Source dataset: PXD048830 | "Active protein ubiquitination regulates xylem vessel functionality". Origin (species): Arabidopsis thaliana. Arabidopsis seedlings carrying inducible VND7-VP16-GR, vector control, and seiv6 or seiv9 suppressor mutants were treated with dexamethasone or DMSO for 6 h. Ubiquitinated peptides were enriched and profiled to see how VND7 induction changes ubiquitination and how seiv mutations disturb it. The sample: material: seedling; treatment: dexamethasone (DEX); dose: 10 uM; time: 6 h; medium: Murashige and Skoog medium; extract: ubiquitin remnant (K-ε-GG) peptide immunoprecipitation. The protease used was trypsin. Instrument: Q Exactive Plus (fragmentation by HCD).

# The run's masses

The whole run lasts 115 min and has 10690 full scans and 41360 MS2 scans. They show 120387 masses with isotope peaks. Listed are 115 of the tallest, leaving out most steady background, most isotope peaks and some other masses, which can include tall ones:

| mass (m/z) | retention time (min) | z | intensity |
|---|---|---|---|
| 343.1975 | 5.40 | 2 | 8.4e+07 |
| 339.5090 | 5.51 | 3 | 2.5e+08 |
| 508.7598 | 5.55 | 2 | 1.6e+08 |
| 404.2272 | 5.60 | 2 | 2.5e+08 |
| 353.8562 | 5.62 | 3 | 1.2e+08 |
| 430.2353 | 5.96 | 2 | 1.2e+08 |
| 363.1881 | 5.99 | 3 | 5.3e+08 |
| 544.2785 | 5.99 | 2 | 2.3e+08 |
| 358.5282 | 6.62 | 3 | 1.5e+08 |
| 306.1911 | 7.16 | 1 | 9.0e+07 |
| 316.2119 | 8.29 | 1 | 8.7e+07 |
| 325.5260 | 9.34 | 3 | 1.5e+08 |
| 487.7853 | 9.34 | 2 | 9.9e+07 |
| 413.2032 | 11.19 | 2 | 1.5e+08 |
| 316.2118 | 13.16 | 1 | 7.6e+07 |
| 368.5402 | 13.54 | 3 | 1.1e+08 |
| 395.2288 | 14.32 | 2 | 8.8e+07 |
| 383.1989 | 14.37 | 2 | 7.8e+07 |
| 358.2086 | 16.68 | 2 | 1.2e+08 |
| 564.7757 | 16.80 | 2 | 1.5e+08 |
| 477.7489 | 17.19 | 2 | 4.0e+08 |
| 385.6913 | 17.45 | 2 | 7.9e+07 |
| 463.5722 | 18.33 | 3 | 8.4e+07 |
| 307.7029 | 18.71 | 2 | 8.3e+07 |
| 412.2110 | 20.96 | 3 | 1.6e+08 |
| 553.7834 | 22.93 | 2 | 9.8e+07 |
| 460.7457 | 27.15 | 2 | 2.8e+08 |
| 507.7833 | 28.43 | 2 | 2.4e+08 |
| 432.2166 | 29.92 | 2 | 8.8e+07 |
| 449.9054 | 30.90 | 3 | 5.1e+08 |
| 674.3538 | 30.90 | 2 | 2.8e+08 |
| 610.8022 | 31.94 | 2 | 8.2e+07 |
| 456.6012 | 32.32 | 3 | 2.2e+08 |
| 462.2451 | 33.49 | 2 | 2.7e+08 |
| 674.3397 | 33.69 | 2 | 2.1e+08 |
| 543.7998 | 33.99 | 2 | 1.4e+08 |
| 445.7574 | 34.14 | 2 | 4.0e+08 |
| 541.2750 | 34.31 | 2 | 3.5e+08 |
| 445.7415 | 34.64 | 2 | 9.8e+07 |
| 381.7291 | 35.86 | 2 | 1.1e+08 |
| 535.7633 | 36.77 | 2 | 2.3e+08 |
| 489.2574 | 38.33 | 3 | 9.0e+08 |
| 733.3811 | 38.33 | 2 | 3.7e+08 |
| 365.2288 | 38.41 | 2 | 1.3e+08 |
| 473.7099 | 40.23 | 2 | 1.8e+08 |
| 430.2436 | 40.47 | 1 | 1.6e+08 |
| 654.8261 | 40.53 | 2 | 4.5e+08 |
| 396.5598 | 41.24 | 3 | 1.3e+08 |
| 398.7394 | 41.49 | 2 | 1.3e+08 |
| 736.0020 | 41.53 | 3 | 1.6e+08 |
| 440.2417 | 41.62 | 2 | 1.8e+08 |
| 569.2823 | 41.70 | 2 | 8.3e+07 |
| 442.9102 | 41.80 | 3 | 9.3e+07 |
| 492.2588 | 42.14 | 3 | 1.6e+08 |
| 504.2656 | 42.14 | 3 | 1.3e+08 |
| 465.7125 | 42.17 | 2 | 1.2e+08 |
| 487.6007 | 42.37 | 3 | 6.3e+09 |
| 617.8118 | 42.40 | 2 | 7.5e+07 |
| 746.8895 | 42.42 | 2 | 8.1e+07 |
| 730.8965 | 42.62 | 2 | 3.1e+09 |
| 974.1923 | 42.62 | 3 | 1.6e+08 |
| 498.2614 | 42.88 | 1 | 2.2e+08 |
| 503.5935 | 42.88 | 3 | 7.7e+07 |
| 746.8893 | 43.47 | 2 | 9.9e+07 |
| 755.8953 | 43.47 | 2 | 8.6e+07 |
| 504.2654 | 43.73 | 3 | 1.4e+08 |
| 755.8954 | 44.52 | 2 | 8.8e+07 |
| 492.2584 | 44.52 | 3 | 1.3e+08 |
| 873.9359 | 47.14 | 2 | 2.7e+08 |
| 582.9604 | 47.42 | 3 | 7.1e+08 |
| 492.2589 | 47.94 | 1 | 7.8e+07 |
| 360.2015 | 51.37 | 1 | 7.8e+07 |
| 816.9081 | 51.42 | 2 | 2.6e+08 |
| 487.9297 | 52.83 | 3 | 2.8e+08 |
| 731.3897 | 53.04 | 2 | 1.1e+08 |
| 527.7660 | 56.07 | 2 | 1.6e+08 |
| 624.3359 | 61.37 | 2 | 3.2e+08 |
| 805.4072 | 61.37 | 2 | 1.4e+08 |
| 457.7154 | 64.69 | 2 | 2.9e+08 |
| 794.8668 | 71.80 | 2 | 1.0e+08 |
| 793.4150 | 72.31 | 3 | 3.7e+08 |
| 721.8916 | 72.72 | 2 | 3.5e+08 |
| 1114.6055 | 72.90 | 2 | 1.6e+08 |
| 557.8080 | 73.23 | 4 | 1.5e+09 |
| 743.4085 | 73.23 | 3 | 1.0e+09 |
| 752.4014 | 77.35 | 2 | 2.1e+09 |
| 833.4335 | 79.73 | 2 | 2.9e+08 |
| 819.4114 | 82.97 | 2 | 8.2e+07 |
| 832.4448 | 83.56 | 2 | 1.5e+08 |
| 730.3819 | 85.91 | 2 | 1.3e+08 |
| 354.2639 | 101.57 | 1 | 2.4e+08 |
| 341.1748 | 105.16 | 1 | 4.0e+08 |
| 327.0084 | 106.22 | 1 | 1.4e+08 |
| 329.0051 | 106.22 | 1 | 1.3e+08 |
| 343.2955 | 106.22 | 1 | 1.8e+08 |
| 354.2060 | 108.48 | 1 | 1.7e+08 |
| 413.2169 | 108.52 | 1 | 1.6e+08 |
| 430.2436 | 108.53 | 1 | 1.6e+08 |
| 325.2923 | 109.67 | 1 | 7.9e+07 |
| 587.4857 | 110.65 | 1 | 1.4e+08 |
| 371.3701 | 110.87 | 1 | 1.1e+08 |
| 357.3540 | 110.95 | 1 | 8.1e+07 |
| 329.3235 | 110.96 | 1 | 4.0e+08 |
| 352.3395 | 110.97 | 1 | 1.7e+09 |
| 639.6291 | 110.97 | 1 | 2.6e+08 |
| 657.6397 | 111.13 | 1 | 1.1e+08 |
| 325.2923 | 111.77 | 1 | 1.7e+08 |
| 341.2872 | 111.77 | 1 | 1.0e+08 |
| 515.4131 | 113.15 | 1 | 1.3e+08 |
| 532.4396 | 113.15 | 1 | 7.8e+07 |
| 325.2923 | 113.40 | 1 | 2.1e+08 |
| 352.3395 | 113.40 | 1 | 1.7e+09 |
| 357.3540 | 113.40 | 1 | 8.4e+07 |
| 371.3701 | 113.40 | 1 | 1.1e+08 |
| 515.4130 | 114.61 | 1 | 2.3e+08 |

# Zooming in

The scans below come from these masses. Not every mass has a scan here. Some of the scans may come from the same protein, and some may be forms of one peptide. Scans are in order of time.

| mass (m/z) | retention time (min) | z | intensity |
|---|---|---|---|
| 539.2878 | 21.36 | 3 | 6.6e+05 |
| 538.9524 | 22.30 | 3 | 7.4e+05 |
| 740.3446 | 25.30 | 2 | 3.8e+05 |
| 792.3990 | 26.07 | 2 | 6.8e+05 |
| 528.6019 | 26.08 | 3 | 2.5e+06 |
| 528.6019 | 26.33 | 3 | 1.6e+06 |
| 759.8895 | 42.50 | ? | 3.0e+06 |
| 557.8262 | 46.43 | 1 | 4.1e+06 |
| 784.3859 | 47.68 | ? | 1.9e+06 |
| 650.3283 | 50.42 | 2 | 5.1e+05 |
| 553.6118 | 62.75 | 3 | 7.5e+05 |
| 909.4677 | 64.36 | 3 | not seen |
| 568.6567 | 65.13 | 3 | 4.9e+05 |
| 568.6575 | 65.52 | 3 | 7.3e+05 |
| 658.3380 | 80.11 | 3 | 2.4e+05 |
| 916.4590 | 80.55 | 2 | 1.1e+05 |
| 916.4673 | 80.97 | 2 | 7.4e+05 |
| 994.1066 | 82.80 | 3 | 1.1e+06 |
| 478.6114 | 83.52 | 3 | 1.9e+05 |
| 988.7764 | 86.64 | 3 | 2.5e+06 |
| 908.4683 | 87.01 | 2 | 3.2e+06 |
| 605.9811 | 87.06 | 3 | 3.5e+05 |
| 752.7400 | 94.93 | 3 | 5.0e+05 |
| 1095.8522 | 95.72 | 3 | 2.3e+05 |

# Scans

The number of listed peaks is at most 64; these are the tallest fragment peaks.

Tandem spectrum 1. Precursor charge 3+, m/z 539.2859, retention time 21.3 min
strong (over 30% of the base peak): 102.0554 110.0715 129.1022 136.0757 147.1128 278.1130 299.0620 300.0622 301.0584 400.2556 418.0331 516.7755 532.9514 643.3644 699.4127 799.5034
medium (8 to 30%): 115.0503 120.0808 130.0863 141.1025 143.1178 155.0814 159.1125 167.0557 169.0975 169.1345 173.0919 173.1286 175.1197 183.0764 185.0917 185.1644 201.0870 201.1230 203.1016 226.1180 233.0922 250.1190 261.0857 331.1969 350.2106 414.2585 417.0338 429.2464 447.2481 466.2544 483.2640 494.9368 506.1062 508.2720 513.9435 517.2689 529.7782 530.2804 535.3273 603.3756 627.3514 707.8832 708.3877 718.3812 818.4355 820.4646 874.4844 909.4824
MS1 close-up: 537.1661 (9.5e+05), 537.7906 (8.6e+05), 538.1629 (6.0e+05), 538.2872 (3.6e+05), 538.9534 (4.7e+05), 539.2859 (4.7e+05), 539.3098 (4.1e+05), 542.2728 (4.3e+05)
Proposed peptide: EAESEK[GG]KPGGISLR picked at isotope +1, 70%; EAESEKK[GG]PGGISLR picked at isotope +1, 10%
From: WPP domain-containing protein 2 (WPP2, Q9C500), if the peptide is right
Marked peaks under the best match:
a1	102.0554
a2	173.0919
y1	175.1197
b2-H2O	183.0764
b2	201.0870
y7++	350.2106
y8++	414.2585
y11+++	429.2464
precursor-H2O+++	532.9514
y9++	535.3273
y11++	643.3644
y7	699.4127
y12++	707.8832
y12++ isotope	708.3877

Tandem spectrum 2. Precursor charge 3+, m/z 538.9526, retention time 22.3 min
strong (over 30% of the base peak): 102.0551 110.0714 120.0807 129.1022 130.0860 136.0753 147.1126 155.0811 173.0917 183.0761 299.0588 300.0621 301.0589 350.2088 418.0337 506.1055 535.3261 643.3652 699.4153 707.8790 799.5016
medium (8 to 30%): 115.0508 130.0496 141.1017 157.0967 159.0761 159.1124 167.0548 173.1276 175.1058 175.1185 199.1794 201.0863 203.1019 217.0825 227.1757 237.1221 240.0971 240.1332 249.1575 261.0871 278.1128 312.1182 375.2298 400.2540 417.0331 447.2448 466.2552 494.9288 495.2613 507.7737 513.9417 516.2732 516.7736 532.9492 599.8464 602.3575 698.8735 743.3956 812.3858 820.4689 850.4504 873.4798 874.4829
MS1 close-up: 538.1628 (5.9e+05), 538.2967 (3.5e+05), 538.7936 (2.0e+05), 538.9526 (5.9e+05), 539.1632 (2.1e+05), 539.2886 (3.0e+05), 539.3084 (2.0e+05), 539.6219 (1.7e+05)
Proposed peptide: EAESEKK[GG]PGGISLR, 50%; EAESEK[GG]KPGGISLR, 45%
From: WPP domain-containing protein 2 (WPP2, Q9C500)
Marked peaks under the best match:
a1	102.0551
a2	173.0917
y1	175.1185
b2-H2O	183.0761
b2	201.0863
b3-H2O	312.1182
y7++	350.2088
y3	375.2298
precursor-H2O+++	532.9492
y9++	535.3261
y10++	599.8464
y6	602.3575
y11++	643.3652
y12-H2O++	698.8735
y7	699.4153
y12++	707.8790
y13++	743.3956

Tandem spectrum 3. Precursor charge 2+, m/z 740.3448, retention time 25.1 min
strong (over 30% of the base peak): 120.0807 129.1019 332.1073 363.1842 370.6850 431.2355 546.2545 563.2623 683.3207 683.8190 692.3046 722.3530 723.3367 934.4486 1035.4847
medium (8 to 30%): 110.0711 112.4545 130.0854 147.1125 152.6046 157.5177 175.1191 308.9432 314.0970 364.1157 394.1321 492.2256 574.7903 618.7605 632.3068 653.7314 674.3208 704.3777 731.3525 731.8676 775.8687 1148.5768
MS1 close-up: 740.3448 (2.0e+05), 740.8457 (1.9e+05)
Proposed peptide: DTDLTK[GG]EAESEK, 99%
From: WPP domain-containing protein 2 (WPP2, Q9C500)
Marked peaks:
y1-H2O	129.1019
y1-NH3	130.0854
y1	147.1125
b3-H2O	314.0970
b3	332.1073
y3	363.1842
y4	492.2256
y5	563.2623
y9++	574.7903
y10++	632.3068
y11-NH3++	674.3208
y6	692.3046
y7	934.4486
y8	1035.4847
y9	1148.5768

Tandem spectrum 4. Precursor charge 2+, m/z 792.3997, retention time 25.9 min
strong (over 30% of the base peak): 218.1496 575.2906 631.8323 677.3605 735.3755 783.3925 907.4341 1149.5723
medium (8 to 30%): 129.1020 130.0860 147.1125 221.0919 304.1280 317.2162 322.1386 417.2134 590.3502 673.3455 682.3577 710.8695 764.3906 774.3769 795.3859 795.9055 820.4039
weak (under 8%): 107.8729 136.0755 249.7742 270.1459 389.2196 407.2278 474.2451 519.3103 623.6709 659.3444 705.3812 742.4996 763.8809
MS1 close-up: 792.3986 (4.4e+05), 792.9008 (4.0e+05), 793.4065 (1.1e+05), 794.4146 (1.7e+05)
Proposed peptide: YGTLK[GG]SDDATTVAK, 99%
From: WPP domain-containing protein 2 (WPP2, Q9C500)
Marked peaks:
y1-H2O	129.1020
y1-NH3	130.0860
Y immonium	136.0755
y1	147.1125
y2	218.1496
b2	221.0919
b3-H2O	304.1280
y3	317.2162
b3	322.1386
b4-H2O	417.2134
y5	519.3103
y10++	575.2906
y6	590.3502
y11++	631.8323
b5-H2O	659.3444
y12-H2O++	673.3455
b5	677.3605
y12++	682.3577
y7	705.3812
y13++	710.8695
b6	764.3906
precursor-H2O++	783.3925
y8	820.4039
y9	907.4341
y10	1149.5723

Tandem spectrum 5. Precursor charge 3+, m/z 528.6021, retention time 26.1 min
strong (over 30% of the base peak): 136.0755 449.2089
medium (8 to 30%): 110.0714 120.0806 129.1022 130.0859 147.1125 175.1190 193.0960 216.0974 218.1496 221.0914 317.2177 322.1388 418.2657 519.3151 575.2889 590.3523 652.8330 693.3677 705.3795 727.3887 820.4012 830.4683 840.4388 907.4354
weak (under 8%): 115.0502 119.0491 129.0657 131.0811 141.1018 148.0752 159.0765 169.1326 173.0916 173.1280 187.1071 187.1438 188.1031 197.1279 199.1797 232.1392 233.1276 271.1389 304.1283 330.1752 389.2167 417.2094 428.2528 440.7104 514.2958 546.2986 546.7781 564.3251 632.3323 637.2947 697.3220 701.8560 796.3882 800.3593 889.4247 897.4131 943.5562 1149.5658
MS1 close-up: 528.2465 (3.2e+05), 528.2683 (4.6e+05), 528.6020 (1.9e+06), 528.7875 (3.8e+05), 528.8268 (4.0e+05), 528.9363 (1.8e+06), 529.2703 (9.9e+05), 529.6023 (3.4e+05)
Same neutral mass as scan 4, in a different charge state and at about the same time. Recurring here: that scan's y3, y5, y6, y7, y8, y9, y10 and y10++.
Proposed peptide: YGTLK[GG]SDDATTVAK, 99%
From: WPP domain-containing protein 2 (WPP2, Q9C500)
Marked peaks:
y1-H2O	129.1022
y1-NH3	130.0859
internal-GT-CO	131.0811
Y immonium	136.0755
y1	147.1125
internal-GT	159.0765
internal-AT	173.0916
a2	193.0960
y2	218.1496
b2	221.0914
b3-H2O	304.1283
y3	317.2177
b3	322.1388
b5-H2O++	330.1752
b4-H2O	417.2094
y4	418.2657
internal-GTLK[GG]	514.2958
y5	519.3151
y10++	575.2889
y6	590.3523
y13-H2O++	701.8560
y7	705.3795
y8	820.4012
y9-H2O	889.4247
y9	907.4354
y10	1149.5658

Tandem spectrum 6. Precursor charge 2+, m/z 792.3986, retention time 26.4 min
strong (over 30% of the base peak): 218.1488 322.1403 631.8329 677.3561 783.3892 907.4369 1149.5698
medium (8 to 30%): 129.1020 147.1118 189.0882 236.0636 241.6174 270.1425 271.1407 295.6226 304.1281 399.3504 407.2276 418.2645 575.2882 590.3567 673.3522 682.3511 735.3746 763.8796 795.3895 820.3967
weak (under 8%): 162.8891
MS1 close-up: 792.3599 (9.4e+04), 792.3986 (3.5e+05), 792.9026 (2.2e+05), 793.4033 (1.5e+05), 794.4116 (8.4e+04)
Same neutral mass as scan 5, in a different charge state and at about the same time. The peaks in common include scan 5's y1, y2, y4, y6, y8, y9, y10 and y10++.
Proposed peptide: YGTLK[GG]SDDATTVAK, 99%
From: WPP domain-containing protein 2 (WPP2, Q9C500)
Marked peaks:
y1-H2O	129.1020
y1	147.1118
y2	218.1488
b3-H2O	304.1281
b3	322.1403
y4	418.2645
y10++	575.2882
y6	590.3567
y11++	631.8329
y12-H2O++	673.3522
b5	677.3561
y12++	682.3511
precursor-H2O++	783.3892
y8	820.3967
y9	907.4369
y10	1149.5698

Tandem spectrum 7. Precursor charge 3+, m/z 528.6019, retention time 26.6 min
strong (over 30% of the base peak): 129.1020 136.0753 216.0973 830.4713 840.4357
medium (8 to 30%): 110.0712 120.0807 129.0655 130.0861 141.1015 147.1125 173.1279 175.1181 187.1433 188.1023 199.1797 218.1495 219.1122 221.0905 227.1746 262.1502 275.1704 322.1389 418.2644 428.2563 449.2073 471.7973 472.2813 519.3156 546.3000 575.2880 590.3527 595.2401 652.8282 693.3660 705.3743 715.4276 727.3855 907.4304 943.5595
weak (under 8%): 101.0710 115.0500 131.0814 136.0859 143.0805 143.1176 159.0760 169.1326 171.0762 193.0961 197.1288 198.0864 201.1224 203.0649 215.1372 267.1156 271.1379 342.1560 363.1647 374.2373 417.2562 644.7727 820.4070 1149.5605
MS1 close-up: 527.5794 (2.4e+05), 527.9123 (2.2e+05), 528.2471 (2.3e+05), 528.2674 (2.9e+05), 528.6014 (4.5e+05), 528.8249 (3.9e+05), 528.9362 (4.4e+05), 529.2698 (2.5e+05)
The same precursor as scan 5. Shared peaks include scan 5's y4, y5, y6, y7, y8, y9, y10 and y10++.
Proposed peptide: YGTLK[GG]SDDATTVAK, 99%
From: WPP domain-containing protein 2 (WPP2, Q9C500)
Marked peaks:
y1-H2O	129.1020
y1-NH3	130.0861
Y immonium	136.0753
y1	147.1125
a2	193.0961
y2-NH3	201.1224
y2	218.1495
b2	221.0905
b3	322.1389
y4	418.2644
y5	519.3156
y10++	575.2880
y6	590.3527
y7	705.3743
y8	820.4070
y9	907.4304
y10	1149.5605

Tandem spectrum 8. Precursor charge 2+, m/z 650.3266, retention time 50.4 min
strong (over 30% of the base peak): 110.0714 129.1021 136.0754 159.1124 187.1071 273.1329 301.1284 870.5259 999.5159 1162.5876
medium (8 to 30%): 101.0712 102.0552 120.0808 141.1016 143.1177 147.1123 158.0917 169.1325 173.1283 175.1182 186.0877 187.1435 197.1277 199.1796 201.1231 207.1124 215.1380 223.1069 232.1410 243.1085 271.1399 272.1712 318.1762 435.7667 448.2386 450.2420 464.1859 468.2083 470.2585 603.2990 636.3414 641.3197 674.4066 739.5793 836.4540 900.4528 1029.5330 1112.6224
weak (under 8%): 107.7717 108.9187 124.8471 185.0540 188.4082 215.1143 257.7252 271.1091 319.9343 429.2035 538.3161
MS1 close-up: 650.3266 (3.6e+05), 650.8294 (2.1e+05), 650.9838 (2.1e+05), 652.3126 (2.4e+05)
Proposed peptide: HYYSIAINYR, 80%
From: 26S proteasome non-ATPase regulatory subunit 14 homolog (RPN11, Q9LT08), if the peptide is right
Marked peaks:
H immonium	110.0714
Y immonium	136.0754
y1-NH3	158.0917
y1	175.1182
a2	273.1329
b2	301.1284
b3	464.1859
y5	636.3414
precursor-H2O++	641.3197
y7	836.4540
y8	999.5159
y9	1162.5876

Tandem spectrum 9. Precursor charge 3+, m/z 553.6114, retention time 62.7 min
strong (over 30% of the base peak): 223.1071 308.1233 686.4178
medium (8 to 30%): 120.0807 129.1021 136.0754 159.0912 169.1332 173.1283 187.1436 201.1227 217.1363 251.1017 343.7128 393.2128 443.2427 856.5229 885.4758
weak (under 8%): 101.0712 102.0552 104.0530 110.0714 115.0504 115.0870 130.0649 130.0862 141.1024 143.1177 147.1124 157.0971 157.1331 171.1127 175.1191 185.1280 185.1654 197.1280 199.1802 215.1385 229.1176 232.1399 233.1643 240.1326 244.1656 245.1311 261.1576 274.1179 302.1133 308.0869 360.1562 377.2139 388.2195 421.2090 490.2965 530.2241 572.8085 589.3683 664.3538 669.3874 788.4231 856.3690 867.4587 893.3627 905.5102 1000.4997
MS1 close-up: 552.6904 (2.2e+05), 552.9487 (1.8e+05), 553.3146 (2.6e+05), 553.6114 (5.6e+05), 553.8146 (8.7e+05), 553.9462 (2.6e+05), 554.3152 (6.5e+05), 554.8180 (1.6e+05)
Proposed peptide: IMLDWDPTGK[GG]SGPK, 90%
From: Small ribosomal subunit protein uS3z (RPS3A, Q9SIP7)
Marked peaks:
M immonium	104.0530
y1-H2O	129.1021
y1-NH3	130.0862
y1	147.1124
W immonium	159.0912
a2	217.1363
y2	244.1656
b2	245.1311
y4	388.2195
y8++	443.2427
y7	788.4231
y8-H2O	867.4587
y8	885.4758
y9	1000.4997
Likely interfering peptide: SYGLPVITTR, charge 2, m/z 553.81; its peaks: y1 175.1191, b2 251.1017, b3 308.1233, y3 377.2139, b4 421.2090, y4 490.2965, y5 589.3683, y6 686.4178, y8 856.5229

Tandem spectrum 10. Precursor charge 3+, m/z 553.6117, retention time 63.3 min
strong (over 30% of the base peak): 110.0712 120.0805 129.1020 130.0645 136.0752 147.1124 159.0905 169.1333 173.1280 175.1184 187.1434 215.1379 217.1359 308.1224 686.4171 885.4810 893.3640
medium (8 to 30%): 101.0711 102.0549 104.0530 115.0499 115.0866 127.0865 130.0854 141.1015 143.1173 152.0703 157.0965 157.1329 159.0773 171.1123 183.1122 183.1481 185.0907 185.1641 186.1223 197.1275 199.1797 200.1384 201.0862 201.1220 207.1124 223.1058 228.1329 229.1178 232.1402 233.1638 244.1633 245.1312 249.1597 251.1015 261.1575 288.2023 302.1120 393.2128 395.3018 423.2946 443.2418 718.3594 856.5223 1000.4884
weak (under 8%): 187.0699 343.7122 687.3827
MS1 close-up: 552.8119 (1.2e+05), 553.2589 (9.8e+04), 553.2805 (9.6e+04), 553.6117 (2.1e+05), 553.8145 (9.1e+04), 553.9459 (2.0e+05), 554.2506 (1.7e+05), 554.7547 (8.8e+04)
Same precursor as scan 9. Shared peaks include that scan's b2, y1, y2, y8, y8++ and y9.
Proposed peptide: IMLDWDPTGK[GG]SGPK, 90%
From: Small ribosomal subunit protein uS3z (RPS3A, Q9SIP7)
Marked peaks:
M immonium	104.0530
y1-H2O	129.1020
y1-NH3	130.0854
y1	147.1124
W immonium	159.0905
a2	217.1359
y2	244.1633
b2	245.1312
y8++	443.2418
y6	687.3827
y8	885.4810
y9	1000.4884

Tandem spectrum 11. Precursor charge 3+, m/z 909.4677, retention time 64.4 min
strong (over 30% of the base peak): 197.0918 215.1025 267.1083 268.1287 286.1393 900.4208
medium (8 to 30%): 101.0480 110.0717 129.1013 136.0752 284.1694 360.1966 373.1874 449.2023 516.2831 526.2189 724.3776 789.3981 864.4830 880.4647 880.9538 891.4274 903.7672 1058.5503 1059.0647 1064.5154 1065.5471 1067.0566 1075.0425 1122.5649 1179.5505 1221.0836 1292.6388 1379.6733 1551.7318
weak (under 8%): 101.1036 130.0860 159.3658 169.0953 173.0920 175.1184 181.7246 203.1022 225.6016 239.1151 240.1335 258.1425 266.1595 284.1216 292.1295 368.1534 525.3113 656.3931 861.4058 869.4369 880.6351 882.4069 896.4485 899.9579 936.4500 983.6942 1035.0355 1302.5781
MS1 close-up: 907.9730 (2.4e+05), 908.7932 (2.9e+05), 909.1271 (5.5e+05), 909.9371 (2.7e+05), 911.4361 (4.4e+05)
Proposed peptide: no peptide assigned

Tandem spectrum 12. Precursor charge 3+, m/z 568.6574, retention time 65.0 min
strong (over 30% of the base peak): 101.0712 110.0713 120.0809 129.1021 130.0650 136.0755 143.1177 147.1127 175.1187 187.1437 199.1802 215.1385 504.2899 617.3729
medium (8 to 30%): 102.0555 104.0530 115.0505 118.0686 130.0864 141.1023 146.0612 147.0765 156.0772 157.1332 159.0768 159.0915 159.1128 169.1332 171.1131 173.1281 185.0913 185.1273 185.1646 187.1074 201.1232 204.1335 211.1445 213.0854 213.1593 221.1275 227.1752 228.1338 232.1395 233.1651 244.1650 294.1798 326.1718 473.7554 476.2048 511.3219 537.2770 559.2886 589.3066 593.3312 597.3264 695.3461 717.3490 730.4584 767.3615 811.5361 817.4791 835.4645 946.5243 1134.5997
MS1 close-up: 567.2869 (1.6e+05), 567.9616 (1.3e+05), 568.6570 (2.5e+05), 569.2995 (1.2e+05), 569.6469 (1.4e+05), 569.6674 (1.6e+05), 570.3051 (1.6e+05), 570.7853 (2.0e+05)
Proposed peptide: LIETLSTESILSK[GG]R, 99%
From: WPP domain-containing protein 2 (WPP2, Q9C500) (or a close relative)
Marked peaks:
E immonium	102.0555
y1	175.1187
a2	199.1802
b2	227.1752
y3	504.2899
y9-NH3++	559.2886
y4	617.3729
y5	730.4584
y6	817.4791
y7	946.5243
y9	1134.5997

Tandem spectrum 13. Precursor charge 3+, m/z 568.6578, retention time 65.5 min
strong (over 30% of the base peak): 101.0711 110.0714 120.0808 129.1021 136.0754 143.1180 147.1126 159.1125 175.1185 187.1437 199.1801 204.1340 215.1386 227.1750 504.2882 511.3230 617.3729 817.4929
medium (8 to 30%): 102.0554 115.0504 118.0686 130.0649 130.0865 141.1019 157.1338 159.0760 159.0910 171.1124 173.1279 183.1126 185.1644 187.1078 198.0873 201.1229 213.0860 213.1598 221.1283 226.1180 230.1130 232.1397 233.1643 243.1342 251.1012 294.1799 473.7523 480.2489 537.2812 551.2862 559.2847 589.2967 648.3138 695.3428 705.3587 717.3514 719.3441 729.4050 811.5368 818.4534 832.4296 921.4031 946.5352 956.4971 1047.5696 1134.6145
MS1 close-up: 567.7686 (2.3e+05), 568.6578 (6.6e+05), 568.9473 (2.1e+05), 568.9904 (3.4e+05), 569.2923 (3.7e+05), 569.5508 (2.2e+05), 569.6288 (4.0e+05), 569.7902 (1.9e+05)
Same precursor as scan 12. Shared peaks include scan 12's b2, y1, y3, y4, y6, y7 and y9.
Proposed peptide: LIETLSTESILSK[GG]R, 99%
From: WPP domain-containing protein 2 (WPP2, Q9C500) (or a close relative)
Marked peaks:
E immonium	102.0554
y1	175.1185
a2	199.1801
b2	227.1750
y3	504.2882
y4	617.3729
y6	817.4929
y7	946.5352
b9-H2O	956.4971
y8	1047.5696
y9	1134.6145

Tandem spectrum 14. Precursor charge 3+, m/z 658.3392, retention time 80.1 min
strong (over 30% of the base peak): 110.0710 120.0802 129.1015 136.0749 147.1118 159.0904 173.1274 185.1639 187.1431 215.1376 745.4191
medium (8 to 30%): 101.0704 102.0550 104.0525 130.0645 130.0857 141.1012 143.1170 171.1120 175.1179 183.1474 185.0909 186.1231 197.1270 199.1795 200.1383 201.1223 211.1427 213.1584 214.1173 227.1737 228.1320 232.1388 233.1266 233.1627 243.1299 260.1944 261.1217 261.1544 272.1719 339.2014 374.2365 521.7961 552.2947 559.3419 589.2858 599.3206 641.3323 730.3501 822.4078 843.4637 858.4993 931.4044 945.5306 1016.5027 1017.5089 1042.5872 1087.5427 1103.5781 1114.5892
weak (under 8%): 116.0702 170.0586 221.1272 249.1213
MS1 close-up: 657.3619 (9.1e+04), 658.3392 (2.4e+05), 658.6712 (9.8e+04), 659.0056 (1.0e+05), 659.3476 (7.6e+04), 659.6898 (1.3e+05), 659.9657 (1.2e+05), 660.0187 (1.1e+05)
Proposed peptide: LGDSSK[GG]GGDPSLWADLLK, 99%
From: Vacuolar protein-sorting-associated protein 11 homolog (VPS11, Q9SJ40)
Marked peaks:
y1-H2O	129.1015
y1-NH3	130.0857
a2	143.1170
y1	147.1118
W immonium	159.0904
b2	171.1120
y3++	187.1431
y2	260.1944
y9++	521.7961
y5	559.3419
y6	745.4191
y7	858.4993
b9	931.4044
y8	945.5306
y9	1042.5872

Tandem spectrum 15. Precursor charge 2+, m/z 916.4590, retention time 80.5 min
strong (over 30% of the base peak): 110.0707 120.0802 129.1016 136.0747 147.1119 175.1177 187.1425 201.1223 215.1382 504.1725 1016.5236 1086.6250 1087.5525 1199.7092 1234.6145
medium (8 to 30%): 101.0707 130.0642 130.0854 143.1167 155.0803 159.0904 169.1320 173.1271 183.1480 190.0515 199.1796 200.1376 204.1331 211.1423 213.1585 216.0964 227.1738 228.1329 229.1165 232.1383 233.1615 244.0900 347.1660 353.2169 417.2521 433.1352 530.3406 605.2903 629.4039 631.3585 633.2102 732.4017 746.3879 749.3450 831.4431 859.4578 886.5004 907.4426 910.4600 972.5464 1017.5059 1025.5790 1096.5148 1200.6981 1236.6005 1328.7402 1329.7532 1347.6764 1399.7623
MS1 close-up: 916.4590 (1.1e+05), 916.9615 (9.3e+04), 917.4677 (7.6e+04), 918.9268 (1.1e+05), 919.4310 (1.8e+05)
Proposed peptide: [Acetyl]-M[Oxidation]DQAELSIEQVLK[GG]R, 90%
From: V-type proton ATPase subunit H (VHA-H, Q9LX65)
Marked peaks:
Q immonium	101.0707
y1	175.1177
b1	190.0515
y2	417.2521
b3	433.1352
b4	504.1725
y3	530.3406
y4	629.4039
b5	633.2102
y6	886.5004
precursor-H2O++	907.4426
y8	1086.6250
y9	1199.7092
y10	1328.7402
y10 isotope	1329.7532
y11	1399.7623

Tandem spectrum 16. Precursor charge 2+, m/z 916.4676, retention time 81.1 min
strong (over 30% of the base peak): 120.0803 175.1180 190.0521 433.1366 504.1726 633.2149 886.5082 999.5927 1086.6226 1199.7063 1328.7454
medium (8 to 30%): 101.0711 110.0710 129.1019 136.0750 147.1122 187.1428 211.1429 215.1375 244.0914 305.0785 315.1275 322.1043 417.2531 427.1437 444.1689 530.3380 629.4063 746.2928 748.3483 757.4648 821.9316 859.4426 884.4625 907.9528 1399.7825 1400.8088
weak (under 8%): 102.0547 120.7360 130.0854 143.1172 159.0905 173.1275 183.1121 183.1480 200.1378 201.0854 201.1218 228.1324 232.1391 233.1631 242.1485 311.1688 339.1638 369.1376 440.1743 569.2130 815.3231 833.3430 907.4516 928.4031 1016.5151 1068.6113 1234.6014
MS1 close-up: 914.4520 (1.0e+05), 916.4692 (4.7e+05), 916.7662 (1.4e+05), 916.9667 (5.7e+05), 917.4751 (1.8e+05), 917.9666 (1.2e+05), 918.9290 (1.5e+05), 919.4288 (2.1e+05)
Same precursor as scan 15. Shared peaks include that scan's y2, y3, y4, y6, y8, y9, y10 and y11.
Proposed peptide: [Acetyl]-M[Oxidation]DQAELSIEQVLK[GG]R, 99%
From: V-type proton ATPase subunit H (VHA-H, Q9LX65)
Marked peaks:
Q immonium	101.0711
E immonium	102.0547
internal-LS-CO	173.1275
y1	175.1180
internal-LS-H2O	183.1121
b1	190.0521
internal-QV-CO	200.1378
internal-AE	201.0854
internal-LS	201.1218
internal-QV	228.1324
internal-DQ	244.0914
b2	305.0785
internal-DQA	315.1275
b3-CH4SO	369.1376
y2	417.2531
b3	433.1366
b4-CH4SO	440.1743
internal-DQAE	444.1689
b4	504.1726
y3	530.3380
b5-CH4SO	569.2130
y4	629.4063
b5	633.2149
b6	746.2928
y5	757.4648
b7-H2O	815.3231
y13++	821.9316
precursor-CH4SO++	884.4625
y6	886.5082
precursor-H2O++	907.4516
precursor-NH3++	907.9528
b8-H2O	928.4031
y7	999.5927
y8-H2O	1068.6113
y8	1086.6226
y9	1199.7063
y10	1328.7454
y11	1399.7825

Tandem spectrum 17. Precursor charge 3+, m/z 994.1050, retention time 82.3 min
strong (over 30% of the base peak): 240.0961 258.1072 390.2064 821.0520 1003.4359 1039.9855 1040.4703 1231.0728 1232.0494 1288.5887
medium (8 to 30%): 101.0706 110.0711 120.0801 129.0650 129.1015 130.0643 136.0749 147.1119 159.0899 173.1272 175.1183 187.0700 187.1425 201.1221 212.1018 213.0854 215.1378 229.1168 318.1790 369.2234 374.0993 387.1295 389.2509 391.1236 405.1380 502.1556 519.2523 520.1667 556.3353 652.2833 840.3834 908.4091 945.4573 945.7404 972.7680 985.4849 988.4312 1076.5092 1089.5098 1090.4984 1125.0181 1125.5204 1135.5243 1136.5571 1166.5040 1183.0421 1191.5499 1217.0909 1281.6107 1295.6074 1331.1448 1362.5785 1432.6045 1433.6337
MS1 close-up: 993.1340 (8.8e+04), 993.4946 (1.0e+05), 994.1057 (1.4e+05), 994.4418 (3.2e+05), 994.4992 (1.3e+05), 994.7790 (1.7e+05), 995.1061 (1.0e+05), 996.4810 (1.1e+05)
Proposed peptide: [Acetyl]-SQM[Oxidation]DPDAVSK[GG]AFVEHYYSTFDTNR, 99%
From: Nuclear transport factor 2B (NTF2B, Q9C7F5)
Marked peaks:
Q immonium	101.0706
H immonium	110.0711
F immonium	120.0801
Y immonium	136.0749
y1	175.1183
internal-DA	187.0700
internal-VE-CO	201.1221
internal-DP	213.0854
internal-VE	229.1168
b2-H2O	240.0961
b2	258.1072
internal-AFV	318.1790
b3-H2O	387.1295
y3	390.2064
internal-QM[Oxidation]D	391.1236
b3	405.1380
b4-H2O	502.1556
b4	520.1667
y10++	652.2833
y7	840.3834
precursor-CH4SO+++	972.7680
precursor-NH3+++	988.4312
y8	1003.4359
y16++	1039.9855
y17++	1089.5098
y18++	1125.0181
y18++ isotope	1125.5204
y9	1166.5040
y20++	1231.0728
y21++	1288.5887
y11	1432.6045

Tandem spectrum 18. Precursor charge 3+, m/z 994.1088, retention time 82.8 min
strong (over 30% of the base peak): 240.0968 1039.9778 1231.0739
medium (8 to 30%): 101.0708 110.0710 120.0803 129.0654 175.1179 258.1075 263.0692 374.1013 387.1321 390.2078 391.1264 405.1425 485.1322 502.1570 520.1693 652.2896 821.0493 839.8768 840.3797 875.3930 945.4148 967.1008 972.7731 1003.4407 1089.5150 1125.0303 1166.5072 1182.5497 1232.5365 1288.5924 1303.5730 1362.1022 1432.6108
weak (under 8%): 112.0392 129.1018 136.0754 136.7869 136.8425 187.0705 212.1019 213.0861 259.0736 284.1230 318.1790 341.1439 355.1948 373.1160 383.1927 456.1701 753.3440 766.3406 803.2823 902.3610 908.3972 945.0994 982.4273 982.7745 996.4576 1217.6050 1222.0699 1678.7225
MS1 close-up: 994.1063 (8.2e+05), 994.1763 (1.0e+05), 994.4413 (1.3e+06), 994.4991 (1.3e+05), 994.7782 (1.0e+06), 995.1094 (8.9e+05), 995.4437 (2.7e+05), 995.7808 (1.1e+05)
The same precursor as scan 17. Recurring here: that scan's y9, y10++, y11, y16++, y17++, y18++, y20++ and y21++.
Proposed peptide: [Acetyl]-SQM[Oxidation]DPDAVSK[GG]AFVEHYYSTFDTNR, 99%
From: Nuclear transport factor 2B (NTF2B, Q9C7F5)
Marked peaks:
Q immonium	101.0708
H immonium	110.0710
F immonium	120.0803
Y immonium	136.0754
y1	175.1179
internal-DA	187.0705
internal-DP	213.0861
b2-H2O	240.0968
b2	258.1075
internal-M[Oxidation]D	263.0692
internal-PDA	284.1230
internal-AFV	318.1790
b3-CH4SO	341.1439
internal-PDAV	383.1927
b3-H2O	387.1321
y3	390.2078
internal-QM[Oxidation]D	391.1264
b3	405.1425
b4-CH4SO	456.1701
b4-H2O	502.1570
b4	520.1693
y10++	652.2896
y6	753.3440
y12++	766.3406
b7	803.2823
y13++	839.8768
y7	840.3797
y14++	875.3930
b8	902.3610
y22+++	908.3972
precursor-CH4SO+++	972.7731
y15++	996.4576
y8	1003.4407
y16++	1039.9778
y17++	1089.5150
y18++	1125.0303
y9	1166.5072
y19++	1182.5497
y20-H2O++	1222.0699
y20++	1231.0739
y21++	1288.5924
y10	1303.5730
y22++	1362.1022
y11	1432.6108
y13	1678.7225

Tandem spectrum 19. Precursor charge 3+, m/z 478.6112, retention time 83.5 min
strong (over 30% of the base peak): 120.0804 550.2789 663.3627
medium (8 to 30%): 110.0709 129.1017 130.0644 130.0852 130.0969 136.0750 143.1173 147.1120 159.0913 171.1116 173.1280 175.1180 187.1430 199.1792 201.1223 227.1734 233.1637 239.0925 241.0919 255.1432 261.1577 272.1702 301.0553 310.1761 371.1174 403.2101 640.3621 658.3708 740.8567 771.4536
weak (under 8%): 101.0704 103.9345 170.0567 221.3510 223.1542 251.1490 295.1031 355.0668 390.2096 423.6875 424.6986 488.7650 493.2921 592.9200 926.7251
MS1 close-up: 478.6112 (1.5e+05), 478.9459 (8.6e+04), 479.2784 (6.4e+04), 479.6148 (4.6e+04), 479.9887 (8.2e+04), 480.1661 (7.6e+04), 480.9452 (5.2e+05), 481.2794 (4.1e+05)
Proposed peptide: TKLDLSIIFMPR, 99%
From: Peptide methionine sulfoxide reductase B1, chloroplastic (MSRB1, Q9C8M2)
Marked peaks:
F immonium	120.0804
internal-LS-CO	173.1280
y1	175.1180
internal-II-CO	199.1792
internal-LS	201.1223
internal-II	227.1734
internal-IF-CO	233.1637
y2-NH3	255.1432
internal-IF	261.1577
y2	272.1702
y3	403.2101
y4	550.2789
b6-H2O	640.3621
b6	658.3708
y5	663.3627
b7	771.4536

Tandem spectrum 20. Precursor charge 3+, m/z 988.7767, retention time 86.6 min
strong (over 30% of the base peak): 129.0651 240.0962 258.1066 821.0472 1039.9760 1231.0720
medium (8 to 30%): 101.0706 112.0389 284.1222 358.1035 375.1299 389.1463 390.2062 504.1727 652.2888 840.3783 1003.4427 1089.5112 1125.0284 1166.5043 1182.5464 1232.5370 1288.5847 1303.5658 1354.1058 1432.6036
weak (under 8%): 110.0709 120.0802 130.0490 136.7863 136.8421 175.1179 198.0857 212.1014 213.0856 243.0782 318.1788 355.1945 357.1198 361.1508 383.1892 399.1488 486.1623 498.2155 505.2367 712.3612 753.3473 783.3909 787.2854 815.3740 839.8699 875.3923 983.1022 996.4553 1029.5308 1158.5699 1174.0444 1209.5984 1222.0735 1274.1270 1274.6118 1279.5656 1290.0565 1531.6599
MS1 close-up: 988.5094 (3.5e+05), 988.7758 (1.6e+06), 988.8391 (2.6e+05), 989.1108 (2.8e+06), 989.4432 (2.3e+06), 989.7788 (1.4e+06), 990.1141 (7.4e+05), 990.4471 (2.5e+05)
Relative to scan 17, the neutral mass is about 15.98 Da lighter. Shared peaks include scan 17's y9, y10++, y11, y16++, y17++, y18++, y20++ and y21++. Moved by the same mass: that scan's b3 to 389.1463, b4 to 504.1727.
Proposed peptide: [Acetyl]-SQMDPDAVSK[GG]AFVEHYYSTFDTNR, 99%
From: Nuclear transport factor 2B (NTF2B, Q9C7F5)
Marked peaks:
Q immonium	101.0706
H immonium	110.0709
F immonium	120.0802
b1	130.0490
y1	175.1179
internal-DP	213.0856
b2-H2O	240.0962
b2	258.1066
internal-PDA	284.1222
internal-AFV	318.1788
a3	361.1508
internal-QMD	375.1299
internal-PDAV	383.1892
b3	389.1463
y3	390.2062
internal-DPDA	399.1488
b4-H2O	486.1623
b4	504.1727
y4	505.2367
y10++	652.2888
internal-PDAVSK[GG]	712.3612
y6	753.3473
b7	787.2854
y13++	839.8699
y7	840.3783
y14++	875.3923
precursor-NH3+++	983.1022
y15++	996.4553
y8	1003.4427
y16++	1039.9760
y17++	1089.5112
y18++	1125.0284
y9	1166.5043
y19++	1182.5464
y20-H2O++	1222.0735
y20++	1231.0720
y21-H2O++	1279.5656
y21++	1288.5847
y10	1303.5658
y22++	1354.1058
y11	1432.6036
y12	1531.6599

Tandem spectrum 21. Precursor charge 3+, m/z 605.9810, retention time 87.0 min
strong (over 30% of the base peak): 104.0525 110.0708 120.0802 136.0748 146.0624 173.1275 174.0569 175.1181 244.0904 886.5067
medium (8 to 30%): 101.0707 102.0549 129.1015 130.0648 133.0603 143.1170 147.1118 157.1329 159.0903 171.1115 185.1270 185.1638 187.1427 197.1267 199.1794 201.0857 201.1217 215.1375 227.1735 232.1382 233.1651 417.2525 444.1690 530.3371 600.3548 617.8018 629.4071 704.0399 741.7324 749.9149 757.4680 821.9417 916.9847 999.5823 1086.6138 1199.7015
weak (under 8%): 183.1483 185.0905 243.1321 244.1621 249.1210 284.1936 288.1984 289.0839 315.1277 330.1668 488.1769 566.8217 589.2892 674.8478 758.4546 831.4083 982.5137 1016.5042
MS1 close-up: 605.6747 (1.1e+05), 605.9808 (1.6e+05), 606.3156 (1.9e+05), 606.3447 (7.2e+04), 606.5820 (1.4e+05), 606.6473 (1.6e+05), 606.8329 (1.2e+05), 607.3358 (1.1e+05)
Relative to scan 15, the neutral mass is about 15.98 Da lighter. Shared peaks include that scan's y1, y2, y3, y4, y6, y8 and y9.
Proposed peptide: [Acetyl]-MDQAELSIEQVLK[GG]R, 99%
From: V-type proton ATPase subunit H (VHA-H, Q9LX65)
Marked peaks:
Q immonium	101.0707
E immonium	102.0549
M immonium	104.0525
a1	146.0624
b1	174.0569
y1	175.1181
b2	289.0839
internal-DQA	315.1277
y2	417.2525
internal-DQAE	444.1690
b4	488.1769
y3	530.3371
y9++	600.3548
y4	629.4071
y5	757.4680
y13++	821.9417
y6	886.5067
y7	999.5823
y8	1086.6138
y9	1199.7015

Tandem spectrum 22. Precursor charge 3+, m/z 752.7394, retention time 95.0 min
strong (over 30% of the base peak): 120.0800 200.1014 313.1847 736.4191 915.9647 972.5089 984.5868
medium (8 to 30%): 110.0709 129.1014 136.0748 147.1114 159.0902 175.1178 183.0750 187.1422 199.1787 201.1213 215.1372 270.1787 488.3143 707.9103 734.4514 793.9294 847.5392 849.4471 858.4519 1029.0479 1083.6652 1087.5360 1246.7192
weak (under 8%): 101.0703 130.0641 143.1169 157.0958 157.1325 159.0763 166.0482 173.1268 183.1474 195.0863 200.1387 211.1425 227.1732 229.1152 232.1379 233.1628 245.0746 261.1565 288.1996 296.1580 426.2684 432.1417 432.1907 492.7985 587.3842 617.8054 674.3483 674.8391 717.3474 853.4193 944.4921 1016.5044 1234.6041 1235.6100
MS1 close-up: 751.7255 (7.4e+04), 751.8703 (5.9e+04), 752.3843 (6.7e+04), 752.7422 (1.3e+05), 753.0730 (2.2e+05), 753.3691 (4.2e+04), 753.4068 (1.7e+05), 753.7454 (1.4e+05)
Proposed peptide: AQLLDEDGPAYVHLFVSILR, 99%
From: V-type proton ATPase subunit H (VHA-H, Q9LX65)
Marked peaks:
Q immonium	101.0703
H immonium	110.0709
F immonium	120.0800
Y immonium	136.0748
internal-SI-CO	173.1268
y1	175.1178
b2-NH3	183.0750
internal-LL-CO	199.1787
b2	200.1014
internal-SI	201.1213
internal-LL	227.1732
internal-LD	229.1152
internal-LF-CO	233.1628
internal-DE	245.0746
internal-LF	261.1565
y2	288.1996
b3-NH3	296.1580
b3	313.1847
b4	426.2684
y4	488.3143
y8++	492.7985
y5	587.3842
y12++	707.9103
y6	734.4514
y13++	736.4191
y14++	793.9294
y7	847.5392
y15-H2O++	849.4471
y15++	858.4519
y16++	915.9647
y17++	972.5089
y8	984.5868
y18++	1029.0479
y9	1083.6652
y10	1246.7192

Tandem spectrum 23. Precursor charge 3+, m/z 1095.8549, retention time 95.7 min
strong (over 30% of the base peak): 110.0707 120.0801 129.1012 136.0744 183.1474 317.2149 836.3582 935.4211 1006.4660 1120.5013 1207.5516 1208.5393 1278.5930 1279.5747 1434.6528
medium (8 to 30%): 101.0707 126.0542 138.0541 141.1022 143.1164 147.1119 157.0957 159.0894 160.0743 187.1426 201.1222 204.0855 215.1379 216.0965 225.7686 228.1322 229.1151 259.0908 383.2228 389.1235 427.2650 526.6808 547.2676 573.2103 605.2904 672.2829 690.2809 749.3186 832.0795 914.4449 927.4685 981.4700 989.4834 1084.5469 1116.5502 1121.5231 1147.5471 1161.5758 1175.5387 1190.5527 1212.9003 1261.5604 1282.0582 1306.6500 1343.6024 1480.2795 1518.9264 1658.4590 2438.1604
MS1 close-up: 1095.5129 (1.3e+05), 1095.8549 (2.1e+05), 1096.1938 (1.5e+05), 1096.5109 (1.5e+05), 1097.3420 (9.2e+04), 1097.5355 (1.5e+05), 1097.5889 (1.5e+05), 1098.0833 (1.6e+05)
Proposed peptide: SDDATTVAK[GG]LIEEEAYGVASNAVSSDDDGIK picked at isotope +1, 90%
From: WPP domain-containing protein 2 (WPP2, Q9C500)
Marked peaks:
y1-H2O	129.1012
Y immonium	136.0744
y1	147.1119
internal-GV	157.0957
internal-TV	201.1222
internal-GVA	228.1322
internal-EE	259.0908
y3	317.2149
b4	389.1235
internal-AK[GG]L	427.2650
y5	547.2676
b6-H2O	573.2103
b7-H2O	672.2829
b7	690.2809
y7	749.3186
y8	836.3582
y9	935.4211
y10	1006.4660
b10	1116.5502
y11	1120.5013
b22++	1175.5387
y12	1207.5516
y13-NH3	1261.5604
y13	1278.5930
y15	1434.6528

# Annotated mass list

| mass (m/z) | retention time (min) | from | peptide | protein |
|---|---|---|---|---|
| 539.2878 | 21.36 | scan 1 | EAESEK[GG]KPGGISLR picked at isotope +1 (uncertain) | WPP2, if the peptide is right |
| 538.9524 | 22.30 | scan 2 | EAESEKK[GG]PGGISLR (site uncertain) | WPP2 |
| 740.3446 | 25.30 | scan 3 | DTDLTK[GG]EAESEK | WPP2 |
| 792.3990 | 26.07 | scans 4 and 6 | YGTLK[GG]SDDATTVAK | WPP2 |
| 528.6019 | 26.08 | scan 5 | YGTLK[GG]SDDATTVAK | WPP2 |
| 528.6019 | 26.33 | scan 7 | YGTLK[GG]SDDATTVAK | WPP2 |
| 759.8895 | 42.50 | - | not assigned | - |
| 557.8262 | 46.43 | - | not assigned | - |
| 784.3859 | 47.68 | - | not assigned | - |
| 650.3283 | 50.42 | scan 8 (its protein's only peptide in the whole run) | HYYSIAINYR (uncertain) | RPN11, if the peptide is right (rests on one peptide) |
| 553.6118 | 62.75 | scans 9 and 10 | IMLDWDPTGK[GG]SGPK | RPS3A |
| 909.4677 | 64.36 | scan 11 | not assigned | - |
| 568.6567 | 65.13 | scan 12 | LIETLSTESILSK[GG]R | WPP2 (or a close relative) |
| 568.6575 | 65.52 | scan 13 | LIETLSTESILSK[GG]R | WPP2 (or a close relative) |
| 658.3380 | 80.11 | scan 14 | LGDSSK[GG]GGDPSLWADLLK | VPS11 |
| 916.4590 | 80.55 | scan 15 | [Acetyl]-M[Oxidation]DQAELSIEQVLK[GG]R | VHA-H |
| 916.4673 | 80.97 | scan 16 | [Acetyl]-M[Oxidation]DQAELSIEQVLK[GG]R | VHA-H |
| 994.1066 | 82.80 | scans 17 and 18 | [Acetyl]-SQM[Oxidation]DPDAVSK[GG]AFVEHYYSTFDTNR | NTF2B |
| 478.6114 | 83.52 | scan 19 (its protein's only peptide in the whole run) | TKLDLSIIFMPR | MSRB1 (rests on one peptide) |
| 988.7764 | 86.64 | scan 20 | [Acetyl]-SQMDPDAVSK[GG]AFVEHYYSTFDTNR | NTF2B |
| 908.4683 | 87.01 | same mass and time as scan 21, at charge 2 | [Acetyl]-MDQAELSIEQVLK[GG]R | VHA-H |
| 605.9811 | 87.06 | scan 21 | [Acetyl]-MDQAELSIEQVLK[GG]R | VHA-H |
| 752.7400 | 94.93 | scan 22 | AQLLDEDGPAYVHLFVSILR | VHA-H |
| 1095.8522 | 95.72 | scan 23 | SDDATTVAK[GG]LIEEEAYGVASNAVSSDDDGIK picked at isotope +1 | WPP2 |

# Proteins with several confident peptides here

- Scans 2, 3, 4, 5, 6, 7, 12, 13 and 23: 5 peptides of WPP domain-containing protein 2 (WPP2, Q9C500). These scans cover residues 40-59 and 75-124 of its 180 residues. 1 of the peptides could also come from a close relative. Scan 1 may belong here too.
- Scans 15, 16, 21 and 22: 2 peptides of V-type proton ATPase subunit H (VHA-H, Q9LX65). These scans cover residues 1-14 and 47-66 of its 441 residues.